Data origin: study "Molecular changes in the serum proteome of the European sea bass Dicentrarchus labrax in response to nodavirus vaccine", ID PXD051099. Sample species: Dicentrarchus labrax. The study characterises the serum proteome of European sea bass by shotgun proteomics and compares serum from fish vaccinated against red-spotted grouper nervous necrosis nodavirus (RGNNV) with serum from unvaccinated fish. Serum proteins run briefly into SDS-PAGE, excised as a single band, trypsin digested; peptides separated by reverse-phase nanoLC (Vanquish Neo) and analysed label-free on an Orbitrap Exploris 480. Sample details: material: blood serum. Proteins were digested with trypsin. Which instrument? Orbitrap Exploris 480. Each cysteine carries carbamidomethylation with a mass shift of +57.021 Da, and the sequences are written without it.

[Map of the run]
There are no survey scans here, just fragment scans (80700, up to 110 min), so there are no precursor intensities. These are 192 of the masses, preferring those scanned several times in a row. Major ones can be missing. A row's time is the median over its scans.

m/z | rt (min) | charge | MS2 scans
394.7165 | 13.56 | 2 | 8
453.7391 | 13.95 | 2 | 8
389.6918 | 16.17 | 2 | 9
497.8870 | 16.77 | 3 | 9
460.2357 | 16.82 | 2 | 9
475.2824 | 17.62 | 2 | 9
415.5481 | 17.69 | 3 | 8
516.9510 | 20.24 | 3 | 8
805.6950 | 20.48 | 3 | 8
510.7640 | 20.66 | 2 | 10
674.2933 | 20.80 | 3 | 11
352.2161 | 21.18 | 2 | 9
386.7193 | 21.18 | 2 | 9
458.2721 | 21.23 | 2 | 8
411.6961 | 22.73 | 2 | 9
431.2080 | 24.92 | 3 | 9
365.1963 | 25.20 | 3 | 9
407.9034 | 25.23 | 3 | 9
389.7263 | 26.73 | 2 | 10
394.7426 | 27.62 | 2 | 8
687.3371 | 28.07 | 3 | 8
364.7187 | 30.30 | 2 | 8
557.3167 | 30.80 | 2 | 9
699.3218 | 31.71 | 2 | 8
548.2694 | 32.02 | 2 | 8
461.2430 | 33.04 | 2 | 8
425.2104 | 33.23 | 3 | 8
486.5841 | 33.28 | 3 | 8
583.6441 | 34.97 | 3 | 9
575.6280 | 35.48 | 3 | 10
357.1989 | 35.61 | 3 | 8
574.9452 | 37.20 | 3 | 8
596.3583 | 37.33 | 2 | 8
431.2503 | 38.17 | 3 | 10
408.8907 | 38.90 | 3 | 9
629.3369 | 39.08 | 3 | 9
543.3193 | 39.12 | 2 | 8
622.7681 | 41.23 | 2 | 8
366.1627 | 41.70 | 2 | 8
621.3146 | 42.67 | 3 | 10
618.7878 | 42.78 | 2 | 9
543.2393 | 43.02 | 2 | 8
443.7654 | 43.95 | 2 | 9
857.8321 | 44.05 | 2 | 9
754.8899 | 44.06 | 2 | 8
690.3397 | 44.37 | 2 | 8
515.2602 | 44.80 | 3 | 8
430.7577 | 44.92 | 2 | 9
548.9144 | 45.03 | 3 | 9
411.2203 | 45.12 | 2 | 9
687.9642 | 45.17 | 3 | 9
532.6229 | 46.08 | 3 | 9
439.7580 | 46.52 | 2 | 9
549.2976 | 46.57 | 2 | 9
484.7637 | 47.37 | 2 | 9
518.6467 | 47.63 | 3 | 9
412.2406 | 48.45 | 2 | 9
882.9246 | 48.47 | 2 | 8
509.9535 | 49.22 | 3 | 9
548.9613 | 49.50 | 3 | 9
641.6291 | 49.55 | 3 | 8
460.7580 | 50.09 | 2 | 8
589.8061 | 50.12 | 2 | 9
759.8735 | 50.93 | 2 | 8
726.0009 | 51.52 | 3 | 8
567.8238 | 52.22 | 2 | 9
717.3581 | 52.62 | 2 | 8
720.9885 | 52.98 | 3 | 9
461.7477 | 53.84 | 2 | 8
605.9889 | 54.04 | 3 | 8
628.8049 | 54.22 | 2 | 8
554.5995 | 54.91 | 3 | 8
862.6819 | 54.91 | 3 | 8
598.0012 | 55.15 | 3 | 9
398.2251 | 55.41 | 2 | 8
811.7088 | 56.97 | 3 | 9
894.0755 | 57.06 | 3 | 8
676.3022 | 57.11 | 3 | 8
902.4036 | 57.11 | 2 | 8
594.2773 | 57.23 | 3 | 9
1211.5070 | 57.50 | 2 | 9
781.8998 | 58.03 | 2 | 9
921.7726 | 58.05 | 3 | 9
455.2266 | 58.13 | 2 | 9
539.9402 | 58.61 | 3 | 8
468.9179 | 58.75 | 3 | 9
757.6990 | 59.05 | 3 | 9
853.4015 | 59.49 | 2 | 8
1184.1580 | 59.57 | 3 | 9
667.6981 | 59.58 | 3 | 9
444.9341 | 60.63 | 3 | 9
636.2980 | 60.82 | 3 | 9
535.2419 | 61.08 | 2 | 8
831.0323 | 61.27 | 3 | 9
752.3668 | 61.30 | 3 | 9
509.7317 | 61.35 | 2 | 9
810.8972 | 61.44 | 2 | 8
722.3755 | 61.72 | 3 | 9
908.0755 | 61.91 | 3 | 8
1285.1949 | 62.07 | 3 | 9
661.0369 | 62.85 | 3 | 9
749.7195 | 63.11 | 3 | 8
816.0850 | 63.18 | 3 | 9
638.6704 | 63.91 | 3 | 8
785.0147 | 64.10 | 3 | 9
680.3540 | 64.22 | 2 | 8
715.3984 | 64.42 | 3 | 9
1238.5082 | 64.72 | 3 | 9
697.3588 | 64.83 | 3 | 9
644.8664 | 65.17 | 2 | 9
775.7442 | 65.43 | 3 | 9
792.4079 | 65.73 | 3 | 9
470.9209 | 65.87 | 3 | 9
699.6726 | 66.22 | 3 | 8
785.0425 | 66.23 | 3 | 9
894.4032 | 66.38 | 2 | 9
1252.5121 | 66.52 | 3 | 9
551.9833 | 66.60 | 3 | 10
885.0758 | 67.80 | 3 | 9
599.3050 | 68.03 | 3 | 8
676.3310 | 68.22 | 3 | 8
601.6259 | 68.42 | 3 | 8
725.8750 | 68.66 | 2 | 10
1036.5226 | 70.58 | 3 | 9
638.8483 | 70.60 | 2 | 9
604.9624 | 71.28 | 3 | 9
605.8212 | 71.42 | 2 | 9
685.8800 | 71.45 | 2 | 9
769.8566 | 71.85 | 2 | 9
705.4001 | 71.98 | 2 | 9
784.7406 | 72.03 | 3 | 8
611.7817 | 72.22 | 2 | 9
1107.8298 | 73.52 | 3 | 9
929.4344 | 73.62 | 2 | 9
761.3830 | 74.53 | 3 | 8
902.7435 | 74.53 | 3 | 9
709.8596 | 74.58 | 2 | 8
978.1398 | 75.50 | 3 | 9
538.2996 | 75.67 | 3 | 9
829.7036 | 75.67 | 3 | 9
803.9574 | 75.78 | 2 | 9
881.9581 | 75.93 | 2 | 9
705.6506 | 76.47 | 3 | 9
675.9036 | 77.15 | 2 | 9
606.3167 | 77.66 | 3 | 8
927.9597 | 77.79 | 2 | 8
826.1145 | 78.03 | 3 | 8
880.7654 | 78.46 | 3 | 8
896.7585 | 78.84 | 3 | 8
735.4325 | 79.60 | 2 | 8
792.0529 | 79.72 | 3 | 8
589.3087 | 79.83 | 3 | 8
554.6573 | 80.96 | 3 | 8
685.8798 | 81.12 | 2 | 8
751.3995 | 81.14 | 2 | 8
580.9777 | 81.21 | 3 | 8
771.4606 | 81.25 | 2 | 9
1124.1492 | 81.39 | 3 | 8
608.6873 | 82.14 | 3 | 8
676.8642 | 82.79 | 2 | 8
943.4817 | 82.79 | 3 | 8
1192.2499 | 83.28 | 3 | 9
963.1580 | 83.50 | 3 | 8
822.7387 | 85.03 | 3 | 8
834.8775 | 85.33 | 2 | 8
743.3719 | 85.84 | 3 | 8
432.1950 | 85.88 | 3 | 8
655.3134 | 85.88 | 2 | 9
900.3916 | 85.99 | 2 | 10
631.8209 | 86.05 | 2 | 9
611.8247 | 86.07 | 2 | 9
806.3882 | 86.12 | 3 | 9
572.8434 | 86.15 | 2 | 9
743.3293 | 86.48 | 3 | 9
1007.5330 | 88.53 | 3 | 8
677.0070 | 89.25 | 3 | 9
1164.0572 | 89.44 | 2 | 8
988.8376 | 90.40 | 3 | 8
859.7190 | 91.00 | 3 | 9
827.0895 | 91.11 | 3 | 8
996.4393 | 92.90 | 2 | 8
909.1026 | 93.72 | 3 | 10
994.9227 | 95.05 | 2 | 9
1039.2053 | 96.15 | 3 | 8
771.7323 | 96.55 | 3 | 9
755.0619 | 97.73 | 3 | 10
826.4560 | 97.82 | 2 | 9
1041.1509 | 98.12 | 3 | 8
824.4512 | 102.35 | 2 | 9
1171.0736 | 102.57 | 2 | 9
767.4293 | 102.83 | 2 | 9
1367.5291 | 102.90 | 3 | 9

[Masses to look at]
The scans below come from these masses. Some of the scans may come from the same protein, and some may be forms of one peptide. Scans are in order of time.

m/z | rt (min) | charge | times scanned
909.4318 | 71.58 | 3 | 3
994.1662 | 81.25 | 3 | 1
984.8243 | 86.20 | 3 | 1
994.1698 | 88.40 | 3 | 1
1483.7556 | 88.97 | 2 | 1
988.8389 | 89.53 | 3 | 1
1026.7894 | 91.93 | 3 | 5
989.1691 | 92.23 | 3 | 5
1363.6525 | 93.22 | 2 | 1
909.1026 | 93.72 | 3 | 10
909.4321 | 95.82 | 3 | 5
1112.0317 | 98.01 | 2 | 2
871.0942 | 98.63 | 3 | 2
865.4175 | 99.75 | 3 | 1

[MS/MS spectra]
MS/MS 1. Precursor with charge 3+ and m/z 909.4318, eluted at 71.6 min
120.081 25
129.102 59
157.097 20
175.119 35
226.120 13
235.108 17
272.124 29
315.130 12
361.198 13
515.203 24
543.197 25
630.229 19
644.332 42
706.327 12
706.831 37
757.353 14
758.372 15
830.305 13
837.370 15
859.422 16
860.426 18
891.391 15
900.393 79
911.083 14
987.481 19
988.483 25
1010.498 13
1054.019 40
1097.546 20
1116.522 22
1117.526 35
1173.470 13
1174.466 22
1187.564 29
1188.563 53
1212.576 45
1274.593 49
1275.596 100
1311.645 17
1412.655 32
Ions assigned:
120.081	imm F
129.102	a2+
157.097	b2+
272.124	b3+
1054.019	y19++
1097.546	y10+
1188.563	b22-H2O++
1212.576	y11+
1311.645	y12+
First choice: GVDFSNPQEAEQLVN(deam)SFVDKTSEGK
Estimated confidence: 0.90
Close rivals: none in contention
Source protein: Angiotensinogen (agt, A0A8C4E112)

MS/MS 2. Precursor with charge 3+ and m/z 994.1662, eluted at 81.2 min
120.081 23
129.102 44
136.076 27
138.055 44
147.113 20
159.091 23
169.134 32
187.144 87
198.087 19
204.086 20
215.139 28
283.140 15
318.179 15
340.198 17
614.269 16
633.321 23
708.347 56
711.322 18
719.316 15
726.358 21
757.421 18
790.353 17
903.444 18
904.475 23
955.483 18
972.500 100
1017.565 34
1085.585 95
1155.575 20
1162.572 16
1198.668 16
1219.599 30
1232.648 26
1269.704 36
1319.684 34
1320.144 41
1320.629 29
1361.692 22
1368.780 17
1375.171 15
Ions assigned:
120.081	imm F
159.091	imm W
187.144	a2+
215.139	b2+
708.347	y5-H2O+
726.358	y5+
955.483	y16++
1155.575	y9+
1162.572	y20++
1219.599	y21++
1375.171	y24-NH3++
First choice: TLQSINSLVDDGPKDEITTQVW(ox)TFTR
Estimated confidence: 0.35
Close rivals: another sequence or form (0.65)
Source protein: Angiotensinogen (agt, A0A8C4E112), if the peptide is right

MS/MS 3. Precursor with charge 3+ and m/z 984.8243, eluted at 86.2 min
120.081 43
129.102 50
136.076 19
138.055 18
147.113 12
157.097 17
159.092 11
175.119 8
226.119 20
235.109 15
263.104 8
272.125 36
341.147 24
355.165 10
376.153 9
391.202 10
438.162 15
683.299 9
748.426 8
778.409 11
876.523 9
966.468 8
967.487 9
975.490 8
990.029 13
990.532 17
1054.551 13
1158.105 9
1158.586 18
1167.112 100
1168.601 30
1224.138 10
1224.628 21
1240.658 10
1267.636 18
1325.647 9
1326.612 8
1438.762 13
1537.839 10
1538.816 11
Relative to scan 1, this peptide measures about 226.18 Da heavier. The peaks in common include scan 1's b2+ and b3+. Shifted by that mass, divided by the ion's charge: scan 1's y11+ to 1438.762 (y13+ here), y12+ to 1537.839 (y14+ here), y19++ to 1167.112 (y21++ here).
Ions assigned:
120.081	imm F
129.102	a2+
147.113	y1+
157.097	b2+
226.119	int(PQ)
235.109	int(FS)
263.104	int(DF)
272.125	b3+
355.165	int(PQE)
683.299	int(PQEAEQ)
748.426	y7+
876.523	y8+
990.029	y18++
990.532	y18++ 13C
1054.551	y19++
1158.105	y21-H2O++
1158.586	y21-NH3++
1167.112	y21++
1224.138	y22++
1267.636	y23++
1438.762	y13+
1537.839	y14+
First choice: GVDFSNPQEAEQLVNSFVDKTSEGKVK
Estimated confidence: 0.90
Close rivals: none in contention
Source protein: Angiotensinogen (agt, A0A8C4E112)

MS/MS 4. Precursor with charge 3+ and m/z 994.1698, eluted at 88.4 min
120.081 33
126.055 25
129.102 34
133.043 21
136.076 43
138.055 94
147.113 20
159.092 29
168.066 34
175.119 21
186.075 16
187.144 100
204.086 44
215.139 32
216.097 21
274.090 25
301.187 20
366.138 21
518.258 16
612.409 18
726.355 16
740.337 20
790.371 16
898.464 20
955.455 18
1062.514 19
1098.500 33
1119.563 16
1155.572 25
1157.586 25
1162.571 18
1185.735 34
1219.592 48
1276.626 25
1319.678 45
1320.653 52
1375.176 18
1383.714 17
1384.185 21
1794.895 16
Ions assigned:
120.081	imm F
159.092	imm W
175.119	y1+
187.144	a2+
215.139	b2+
726.355	y5+
1062.514	y18++
1119.563	b21-NH3++
1155.572	y9+
1162.571	y20++
1219.592	y21++
1375.176	y24-NH3++
1794.895	y15+
First choice: TLQSINSLVDDGPKDEITTQVW(ox)TFTR
Estimated confidence: 0.35
Close rivals: another sequence or form (0.65)
Source protein: Angiotensinogen (agt, A0A8C4E112), if the peptide is right

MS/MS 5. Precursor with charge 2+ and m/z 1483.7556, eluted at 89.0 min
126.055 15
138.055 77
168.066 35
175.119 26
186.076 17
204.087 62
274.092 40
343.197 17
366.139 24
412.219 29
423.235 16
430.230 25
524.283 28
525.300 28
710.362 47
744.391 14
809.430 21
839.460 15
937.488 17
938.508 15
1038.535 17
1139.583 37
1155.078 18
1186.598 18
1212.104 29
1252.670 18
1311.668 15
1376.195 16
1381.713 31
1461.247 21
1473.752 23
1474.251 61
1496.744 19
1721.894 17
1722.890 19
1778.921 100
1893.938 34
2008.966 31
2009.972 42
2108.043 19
Ions assigned:
175.119	y1+
343.197	b3+
412.219	b4-H2O+
423.235	y3+
430.230	b4+
524.283	y4+
525.300	b5-H2O+
710.362	y5+
744.391	b7+
809.430	y6+
839.460	b8-H2O+
937.488	y7+
1038.535	y8+
1139.583	y9+
1186.598	b11+
1212.104	b22-H2O++
1252.670	y10+
1311.668	y23++
1381.713	y11+
1473.752	precursor-H2O++
1474.251	precursor-NH3++
1496.744	y12+
1721.894	y14+
1722.890	y14+ 13C
1778.921	y15+
1893.938	y16+
2008.966	y17+
2009.972	y17+ 13C
2108.043	y18+
First choice: TLQSINSLVDDGPKDEITTQVWTFTR isolated at M+2
Estimated confidence: 0.99
Close rivals: none in contention
Source protein: Angiotensinogen (agt, A0A8C4E112)

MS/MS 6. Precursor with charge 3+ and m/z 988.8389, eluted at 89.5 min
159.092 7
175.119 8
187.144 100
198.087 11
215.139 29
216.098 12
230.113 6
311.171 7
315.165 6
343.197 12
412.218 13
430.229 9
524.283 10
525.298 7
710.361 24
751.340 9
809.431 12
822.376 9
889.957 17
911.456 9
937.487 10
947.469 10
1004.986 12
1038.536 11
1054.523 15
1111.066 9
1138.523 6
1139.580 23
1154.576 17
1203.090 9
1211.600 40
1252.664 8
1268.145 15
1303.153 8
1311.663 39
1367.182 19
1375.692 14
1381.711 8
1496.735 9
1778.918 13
Ions assigned:
159.092	imm W
175.119	y1+
187.144	a2+
198.087	int(QS-H2O)
215.139	b2+
216.098	int(QS)
230.113	int(TQ)
315.165	int(SIN)
343.197	b3+
412.218	b4-H2O+
430.229	b4+
524.283	y4+
525.298	b5-H2O+
710.361	y5+
809.431	y6+
889.957	y15++
937.487	y7+
947.469	y16++
1004.986	y17++
1038.536	y8+
1054.523	y18++
1111.066	y19++
1139.580	y9+
1154.576	y20++
1203.090	y21-NH3++
1211.600	y21++
1252.664	y10+
1268.145	y22++
1303.153	y23-NH3++
1311.663	y23++
1367.182	y24-NH3++
1375.692	y24++
1381.711	y11+
1496.735	y12+
1778.918	y15+
First choice: TLQSINSLVDDGPKDEITTQVWTFTR
Estimated confidence: 0.99
Close rivals: none in contention
Source protein: Angiotensinogen (agt, A0A8C4E112)

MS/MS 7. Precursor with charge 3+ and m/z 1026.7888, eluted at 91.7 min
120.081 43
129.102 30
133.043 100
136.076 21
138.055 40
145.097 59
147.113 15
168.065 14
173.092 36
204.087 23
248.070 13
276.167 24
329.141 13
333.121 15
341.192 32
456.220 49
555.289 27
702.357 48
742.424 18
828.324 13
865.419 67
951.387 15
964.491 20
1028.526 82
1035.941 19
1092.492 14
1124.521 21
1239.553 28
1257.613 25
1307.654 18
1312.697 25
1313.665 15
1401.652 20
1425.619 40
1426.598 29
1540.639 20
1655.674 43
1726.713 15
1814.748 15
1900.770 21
Ions assigned:
120.081	imm F
129.102	y1-H2O+
133.043	imm C(cam)
136.076	imm Y
145.097	a2+
147.113	y1+
173.092	b2+
248.070	int(CS)
333.121	b3+
341.192	y3+
456.220	y4+
555.289	y5+
702.357	y6+
865.419	y7+
964.491	y8+
1035.941	y19++
1092.492	y20++
1124.521	y9+
1239.553	y10+
1425.619	y12+
1540.639	y13+
1655.674	y14+
1726.713	y15+
1900.770	y17+
First choice: TACSFQSLLGLSSAN(deam)DGEDCVYFVDGHK
Estimated confidence: 0.98
Close rivals: none in contention
Source protein: Angiotensinogen (agt, A0A8C4E112)

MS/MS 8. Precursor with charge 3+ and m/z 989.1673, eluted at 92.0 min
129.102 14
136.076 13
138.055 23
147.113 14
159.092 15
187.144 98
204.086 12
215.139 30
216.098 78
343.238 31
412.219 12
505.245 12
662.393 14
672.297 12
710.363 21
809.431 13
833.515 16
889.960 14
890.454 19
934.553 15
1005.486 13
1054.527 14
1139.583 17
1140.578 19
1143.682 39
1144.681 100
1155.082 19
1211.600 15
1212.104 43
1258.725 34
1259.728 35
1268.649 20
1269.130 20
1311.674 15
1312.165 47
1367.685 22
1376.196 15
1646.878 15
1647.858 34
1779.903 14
Compared with scan 6, this peptide measures about 0.99 Da heavier. The peaks in common include that scan's b2+, y5+ and y6+. Shifted by that mass, divided by the ion's charge: scan 6's y9+ to 1140.578, y15+ to 1779.903, y15++ to 890.454, y17++ to 1005.486, y20++ to 1155.082.
Ions assigned:
159.092	imm W
187.144	a2+
215.139	b2+
216.098	int(QS)
412.219	b4-H2O+
710.363	y5+
809.431	y6+
890.454	y15++
1005.486	y17++
1054.527	b10-NH3+
1140.578	y9+
1155.082	y20++
1212.104	y21++
1268.649	y22++
1312.165	y23++
1367.685	y24-NH3++
1376.196	y24++
1779.903	y15+
First choice: TLQSINSLVDDGPKDEITTQ(deam)VWTFTR
Estimated confidence: 0.75
Close rivals: another sequence or form (0.25)
Source protein: Angiotensinogen (agt, A0A8C4E112), if the peptide is right

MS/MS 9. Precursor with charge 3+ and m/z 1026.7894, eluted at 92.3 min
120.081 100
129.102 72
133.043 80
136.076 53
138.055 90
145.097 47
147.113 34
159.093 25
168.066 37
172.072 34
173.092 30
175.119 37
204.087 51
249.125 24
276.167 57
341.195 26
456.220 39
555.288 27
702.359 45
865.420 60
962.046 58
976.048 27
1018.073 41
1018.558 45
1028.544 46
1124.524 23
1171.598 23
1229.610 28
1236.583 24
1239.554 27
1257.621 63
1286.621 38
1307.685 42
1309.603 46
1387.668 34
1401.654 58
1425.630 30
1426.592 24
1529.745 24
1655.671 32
The same precursor as scan 7. Recurring here: scan 7's y4+, y5+, y6+, y7+, y9+, y10+, y12+ and y14+.
Ions assigned:
120.081	imm F
129.102	y1-H2O+
133.043	imm C(cam)
136.076	imm Y
145.097	a2+
147.113	y1+
173.092	b2+
341.195	y3+
456.220	y4+
555.288	y5+
702.359	y6+
865.420	y7+
1124.524	y9+
1239.554	y10+
1425.630	y12+
1655.671	y14+
First choice: TACSFQSLLGLSSAN(deam)DGEDCVYFVDGHK
Estimated confidence: 0.65
Close rivals: TACSFQSLLGLSSANDGEDCVYFVDGHK isolated at M+1 (0.10); TACSFQ(deam)SLLGLSSANDGEDCVYFVDGHK (0.05); another sequence or form (0.20)
Source protein: Angiotensinogen (agt, A0A8C4E112), if the peptide is right

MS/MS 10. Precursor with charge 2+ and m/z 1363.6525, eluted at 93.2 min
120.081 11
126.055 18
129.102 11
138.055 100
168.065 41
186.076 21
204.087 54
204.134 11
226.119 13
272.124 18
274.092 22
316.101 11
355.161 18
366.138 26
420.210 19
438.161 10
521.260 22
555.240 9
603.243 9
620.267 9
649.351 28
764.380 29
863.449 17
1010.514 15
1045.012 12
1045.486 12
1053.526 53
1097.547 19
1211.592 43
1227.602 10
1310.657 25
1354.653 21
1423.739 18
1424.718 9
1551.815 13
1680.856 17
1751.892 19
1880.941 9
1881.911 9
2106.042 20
Ions assigned:
120.081	imm F
129.102	a2+
204.134	y2+
226.119	int(PQ)
272.124	b3+
355.161	int(PQE)
420.210	y4+
521.260	y5+
555.240	int(PQEAE)
603.243	b6-NH3+
620.267	b6+
649.351	y6+
764.380	y7+
863.449	y8+
1010.514	y9+
1045.012	y19-NH3++
1053.526	y19++
1097.547	y10+
1211.592	y11+
1227.602	y22++
1310.657	y12+
1354.653	precursor-NH3++
1423.739	y13+
1551.815	y14+
1680.856	y15+
1751.892	y16+
1880.941	y17+
2106.042	y19+
First choice: GVDFSNPQEAEQLVNSFVDKTSEGK isolated at M+1
Estimated confidence: 0.99
Close rivals: none in contention
Source protein: Angiotensinogen (agt, A0A8C4E112)

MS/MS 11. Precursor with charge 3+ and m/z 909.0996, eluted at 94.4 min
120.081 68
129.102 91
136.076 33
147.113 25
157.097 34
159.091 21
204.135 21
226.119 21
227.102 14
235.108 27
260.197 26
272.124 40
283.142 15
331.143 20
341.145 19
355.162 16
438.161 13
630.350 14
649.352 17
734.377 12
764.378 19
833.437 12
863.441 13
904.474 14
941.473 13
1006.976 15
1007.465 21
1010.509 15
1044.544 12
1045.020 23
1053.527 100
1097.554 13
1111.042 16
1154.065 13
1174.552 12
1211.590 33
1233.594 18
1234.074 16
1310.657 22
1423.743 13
Compared with scan 1, the neutral mass is about 1.00 Da lighter. Shared peaks include that scan's b2+, b3+ and y10+. Shifted by that mass, divided by the ion's charge: that scan's y11+ to 1211.590, y12+ to 1310.657, y19++ to 1053.527.
Ions assigned:
120.081	imm F
129.102	a2+
147.113	y1+
157.097	b2+
204.135	y2+
226.119	int(PQ)
235.108	int(FS)
272.124	b3+
355.162	int(PQE)
649.352	y6+
764.378	y7+
863.441	y8+
1010.509	y9+
1053.527	y19++
1097.554	y10+
1154.065	y21++
1211.590	y11+
1310.657	y12+
1423.743	y13+
First choice: GVDFSNPQEAEQLVNSFVDKTSEGK
Estimated confidence: 0.99
Close rivals: none in contention
Source protein: Angiotensinogen (agt, A0A8C4E112)

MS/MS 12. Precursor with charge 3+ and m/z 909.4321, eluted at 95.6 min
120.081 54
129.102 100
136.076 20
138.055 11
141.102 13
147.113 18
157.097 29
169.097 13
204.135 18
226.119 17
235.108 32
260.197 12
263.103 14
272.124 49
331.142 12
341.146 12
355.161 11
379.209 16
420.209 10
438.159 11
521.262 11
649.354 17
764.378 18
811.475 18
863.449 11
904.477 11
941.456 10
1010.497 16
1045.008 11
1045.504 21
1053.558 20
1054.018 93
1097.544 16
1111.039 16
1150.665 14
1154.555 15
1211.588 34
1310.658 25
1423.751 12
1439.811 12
The same precursor as scan 1, but 24 min later. A modification may sit on another residue here, which would move the fragments between the two sites. Recurring here: scan 1's b2+, b3+, y10+ and y19++.
Ions assigned:
120.081	imm F
129.102	a2+
147.113	y1+
157.097	b2+
204.135	y2+
226.119	int(PQ)
235.108	int(FS)
263.103	int(DF)
272.124	b3+
355.161	int(PQE)
420.209	y4+
521.262	y5+
649.354	y6+
764.378	y7+
863.449	y8+
941.456	y17++
1045.008	y19-H2O++
1045.504	y19-NH3++
1054.018	y19++
1097.544	y10+
1111.039	y20++
1154.555	y21++
1211.588	y11+
1310.658	y12+
1423.751	y13+
First choice: GVDFSNPQEAEQ(deam)LVNSFVDKTSEGK
Estimated confidence: 0.80
Close rivals: GVDFSNPQ(deam)EAEQLVNSFVDKTSEGK (0.10)
Source protein: Angiotensinogen (agt, A0A8C4E112)

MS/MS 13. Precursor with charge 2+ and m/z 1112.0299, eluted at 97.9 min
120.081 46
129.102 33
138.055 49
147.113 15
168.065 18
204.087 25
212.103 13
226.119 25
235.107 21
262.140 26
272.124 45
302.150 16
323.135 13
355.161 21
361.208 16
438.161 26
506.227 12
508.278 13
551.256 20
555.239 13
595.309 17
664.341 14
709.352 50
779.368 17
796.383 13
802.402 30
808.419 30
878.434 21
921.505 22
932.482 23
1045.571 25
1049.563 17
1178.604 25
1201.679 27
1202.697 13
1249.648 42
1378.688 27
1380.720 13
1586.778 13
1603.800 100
Relative to scan 11, the neutral mass is about 502.23 Da lighter. The peaks in common include that scan's b3+ and y1+. Moved by the same mass: that scan's y7+ to 262.140 (y2+ here), y8+ to 361.208 (y3+ here), y9+ to 508.278 (y4+ here), y10+ to 595.309 (y5+ here), y11+ to 709.352 (y6+ here).
Ions assigned:
120.081	imm F
129.102	a2+
147.113	y1+
212.103	int(NP)
226.119	int(PQ)
235.107	int(FS)
262.140	y2+
272.124	b3+
355.161	int(PQE)
361.208	y3+
506.227	b5+
508.278	y4+
555.239	int(PQEAE)
595.309	y5+
709.352	y6+
802.402	y14++
808.419	y7+
921.505	y8+
1049.563	y9+
1178.604	y10+
1249.648	y11+
1378.688	y12+
1586.778	y14-NH3+
1603.800	y14+
First choice: GVDFSNPQEAEQLVNSFVDK
Estimated confidence: 0.99
Close rivals: none in contention
Source protein: Angiotensinogen (agt, A0A8C4E112)

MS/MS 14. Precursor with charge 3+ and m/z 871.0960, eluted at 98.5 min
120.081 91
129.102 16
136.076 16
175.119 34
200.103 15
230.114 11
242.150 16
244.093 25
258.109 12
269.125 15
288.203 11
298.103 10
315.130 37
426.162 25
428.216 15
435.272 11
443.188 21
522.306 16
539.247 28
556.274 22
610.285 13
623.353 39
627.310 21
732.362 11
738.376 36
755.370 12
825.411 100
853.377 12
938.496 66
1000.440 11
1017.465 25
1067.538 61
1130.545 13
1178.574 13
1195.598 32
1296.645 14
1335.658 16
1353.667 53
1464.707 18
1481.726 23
Ions assigned:
120.081	imm F
175.119	y1+
200.103	int(AQ)
230.114	int(TQ)
242.150	int(QL)
244.093	b2+
258.109	int(QE)
288.203	y2+
298.103	b3-NH3+
315.130	b3+
426.162	b4-NH3+
428.216	int(DAQL)
435.272	y3+
443.188	b4+
522.306	y4+
539.247	b5-NH3+
556.274	b5+
610.285	b6-NH3+
623.353	y5+
627.310	b6+
732.362	y13-H2O++
738.376	y6+
755.370	b7+
825.411	y7+
853.377	b8-NH3+
938.496	y8+
1000.440	b9-NH3+
1017.465	b9+
1067.538	y9+
1130.545	b10+
1178.574	y10-NH3+
1195.598	y10+
1296.645	y11+
1335.658	y12-H2O+
1353.667	y12+
1464.707	y13-NH3+
1481.726	y13+
First choice: QDAQLAQDFIQGTQELSDTSFIR
Estimated confidence: 0.99
Close rivals: none in contention
Source protein: Angiotensinogen (agt, A0A8C4E112)

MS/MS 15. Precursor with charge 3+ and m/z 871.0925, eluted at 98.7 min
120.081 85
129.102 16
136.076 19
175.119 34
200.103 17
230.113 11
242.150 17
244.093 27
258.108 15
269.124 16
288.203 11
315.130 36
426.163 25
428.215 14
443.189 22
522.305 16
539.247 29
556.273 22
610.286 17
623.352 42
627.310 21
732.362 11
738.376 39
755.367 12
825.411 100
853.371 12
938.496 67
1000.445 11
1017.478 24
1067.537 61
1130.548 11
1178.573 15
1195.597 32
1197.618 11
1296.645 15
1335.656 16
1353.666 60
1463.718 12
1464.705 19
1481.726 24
The same precursor as scan 14 and at about the same time. The peaks in common include that scan's y6+, y7+, y8+, y9+, y10+, y11+, y12+ and y13+.
Ions assigned:
120.081	imm F
175.119	y1+
200.103	int(AQ)
230.113	int(TQ)
242.150	int(QL)
244.093	b2+
258.108	int(QE)
288.203	y2+
315.130	b3+
426.163	b4-NH3+
428.215	int(DAQL)
443.189	b4+
522.305	y4+
539.247	b5-NH3+
556.273	b5+
610.286	b6-NH3+
623.352	y5+
627.310	b6+
732.362	y13-H2O++
738.376	y6+
755.367	b7+
825.411	y7+
853.371	b8-NH3+
938.496	y8+
1000.445	b9-NH3+
1067.537	y9+
1130.548	b10+
1178.573	y10-NH3+
1195.597	y10+
1296.645	y11+
1335.656	y12-H2O+
1353.666	y12+
1463.718	y13-H2O+
1464.705	y13-NH3+
1481.726	y13+
First choice: QDAQLAQDFIQGTQELSDTSFIR
Estimated confidence: 0.99
Close rivals: none in contention
Source protein: Angiotensinogen (agt, A0A8C4E112)

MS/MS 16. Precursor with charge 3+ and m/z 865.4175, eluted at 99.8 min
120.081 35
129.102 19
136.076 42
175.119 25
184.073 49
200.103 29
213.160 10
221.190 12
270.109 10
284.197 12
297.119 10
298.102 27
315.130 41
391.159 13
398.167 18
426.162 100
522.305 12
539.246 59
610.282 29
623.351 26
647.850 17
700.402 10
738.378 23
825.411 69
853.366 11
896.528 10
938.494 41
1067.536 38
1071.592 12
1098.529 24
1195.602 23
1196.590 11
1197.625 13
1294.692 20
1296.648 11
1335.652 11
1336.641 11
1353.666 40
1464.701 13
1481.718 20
Against scan 15, the neutral mass is about 17.03 Da lighter. Shared peaks include scan 15's y6+, y7+, y8+, y9+, y10+, y11+, y12+ and y13+. Moved by the same mass: scan 15's b3+ to 298.102, b4+ to 426.162, b5+ to 539.246, b6+ to 610.282.
Ions assigned:
120.081	imm F
175.119	y1+
200.103	int(AQ)
270.109	a3+
298.102	b3+
315.130	int(DAQ)
391.159	int(QDF)
398.167	a4+
426.162	b4+
522.305	y4+
539.246	b5+
610.282	b6+
623.351	y5+
738.378	y6+
825.411	y7+
853.366	b8+
938.494	y8+
1067.536	y9+
1195.602	y10+
1296.648	y11+
1335.652	y12-H2O+
1336.641	y12-NH3+
1353.666	y12+
1464.701	y13-NH3+
1481.718	y13+
First choice: (pyro)-QDAQLAQDFIQGTQELSDTSFIR
Estimated confidence: 0.99
Close rivals: none in contention
Source protein: Angiotensinogen (agt, A0A8C4E112)

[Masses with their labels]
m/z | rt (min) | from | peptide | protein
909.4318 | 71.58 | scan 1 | GVDFSNPQEAEQLVN(deam)SFVDKTSEGK | agt
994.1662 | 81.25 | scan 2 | TLQSINSLVDDGPKDEITTQVW(ox)TFTR (only a guess) | agt, if the peptide is right
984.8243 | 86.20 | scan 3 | GVDFSNPQEAEQLVNSFVDKTSEGKVK | agt
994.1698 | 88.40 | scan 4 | TLQSINSLVDDGPKDEITTQVW(ox)TFTR (only a guess) | agt, if the peptide is right
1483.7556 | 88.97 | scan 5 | TLQSINSLVDDGPKDEITTQVWTFTR isolated at M+2 | agt
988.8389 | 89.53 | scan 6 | TLQSINSLVDDGPKDEITTQVWTFTR | agt
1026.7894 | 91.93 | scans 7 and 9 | TACSFQSLLGLSSAN(deam)DGEDCVYFVDGHK | agt
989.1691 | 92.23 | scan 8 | TLQSINSLVDDGPKDEITTQ(deam)VWTFTR (uncertain) | agt, if the peptide is right
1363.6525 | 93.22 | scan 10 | GVDFSNPQEAEQLVNSFVDKTSEGK isolated at M+1 | agt
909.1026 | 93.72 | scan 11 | GVDFSNPQEAEQLVNSFVDKTSEGK | agt
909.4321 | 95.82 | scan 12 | GVDFSNPQEAEQ(deam)LVNSFVDKTSEGK (site uncertain) | agt
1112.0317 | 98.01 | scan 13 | GVDFSNPQEAEQLVNSFVDK | agt
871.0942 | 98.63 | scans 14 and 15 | QDAQLAQDFIQGTQELSDTSFIR | agt
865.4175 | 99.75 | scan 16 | (pyro)-QDAQLAQDFIQGTQELSDTSFIR | agt

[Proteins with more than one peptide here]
- Scans 1, 3, 5, 6, 7, 10, 11, 12, 13, 14, 15 and 16: 6 peptides of Angiotensinogen (agt, A0A8C4E112). These scans cover residues 134-161 and 165-240 of its 462 residues. Scans 2, 4, 8 and 9 may belong here too.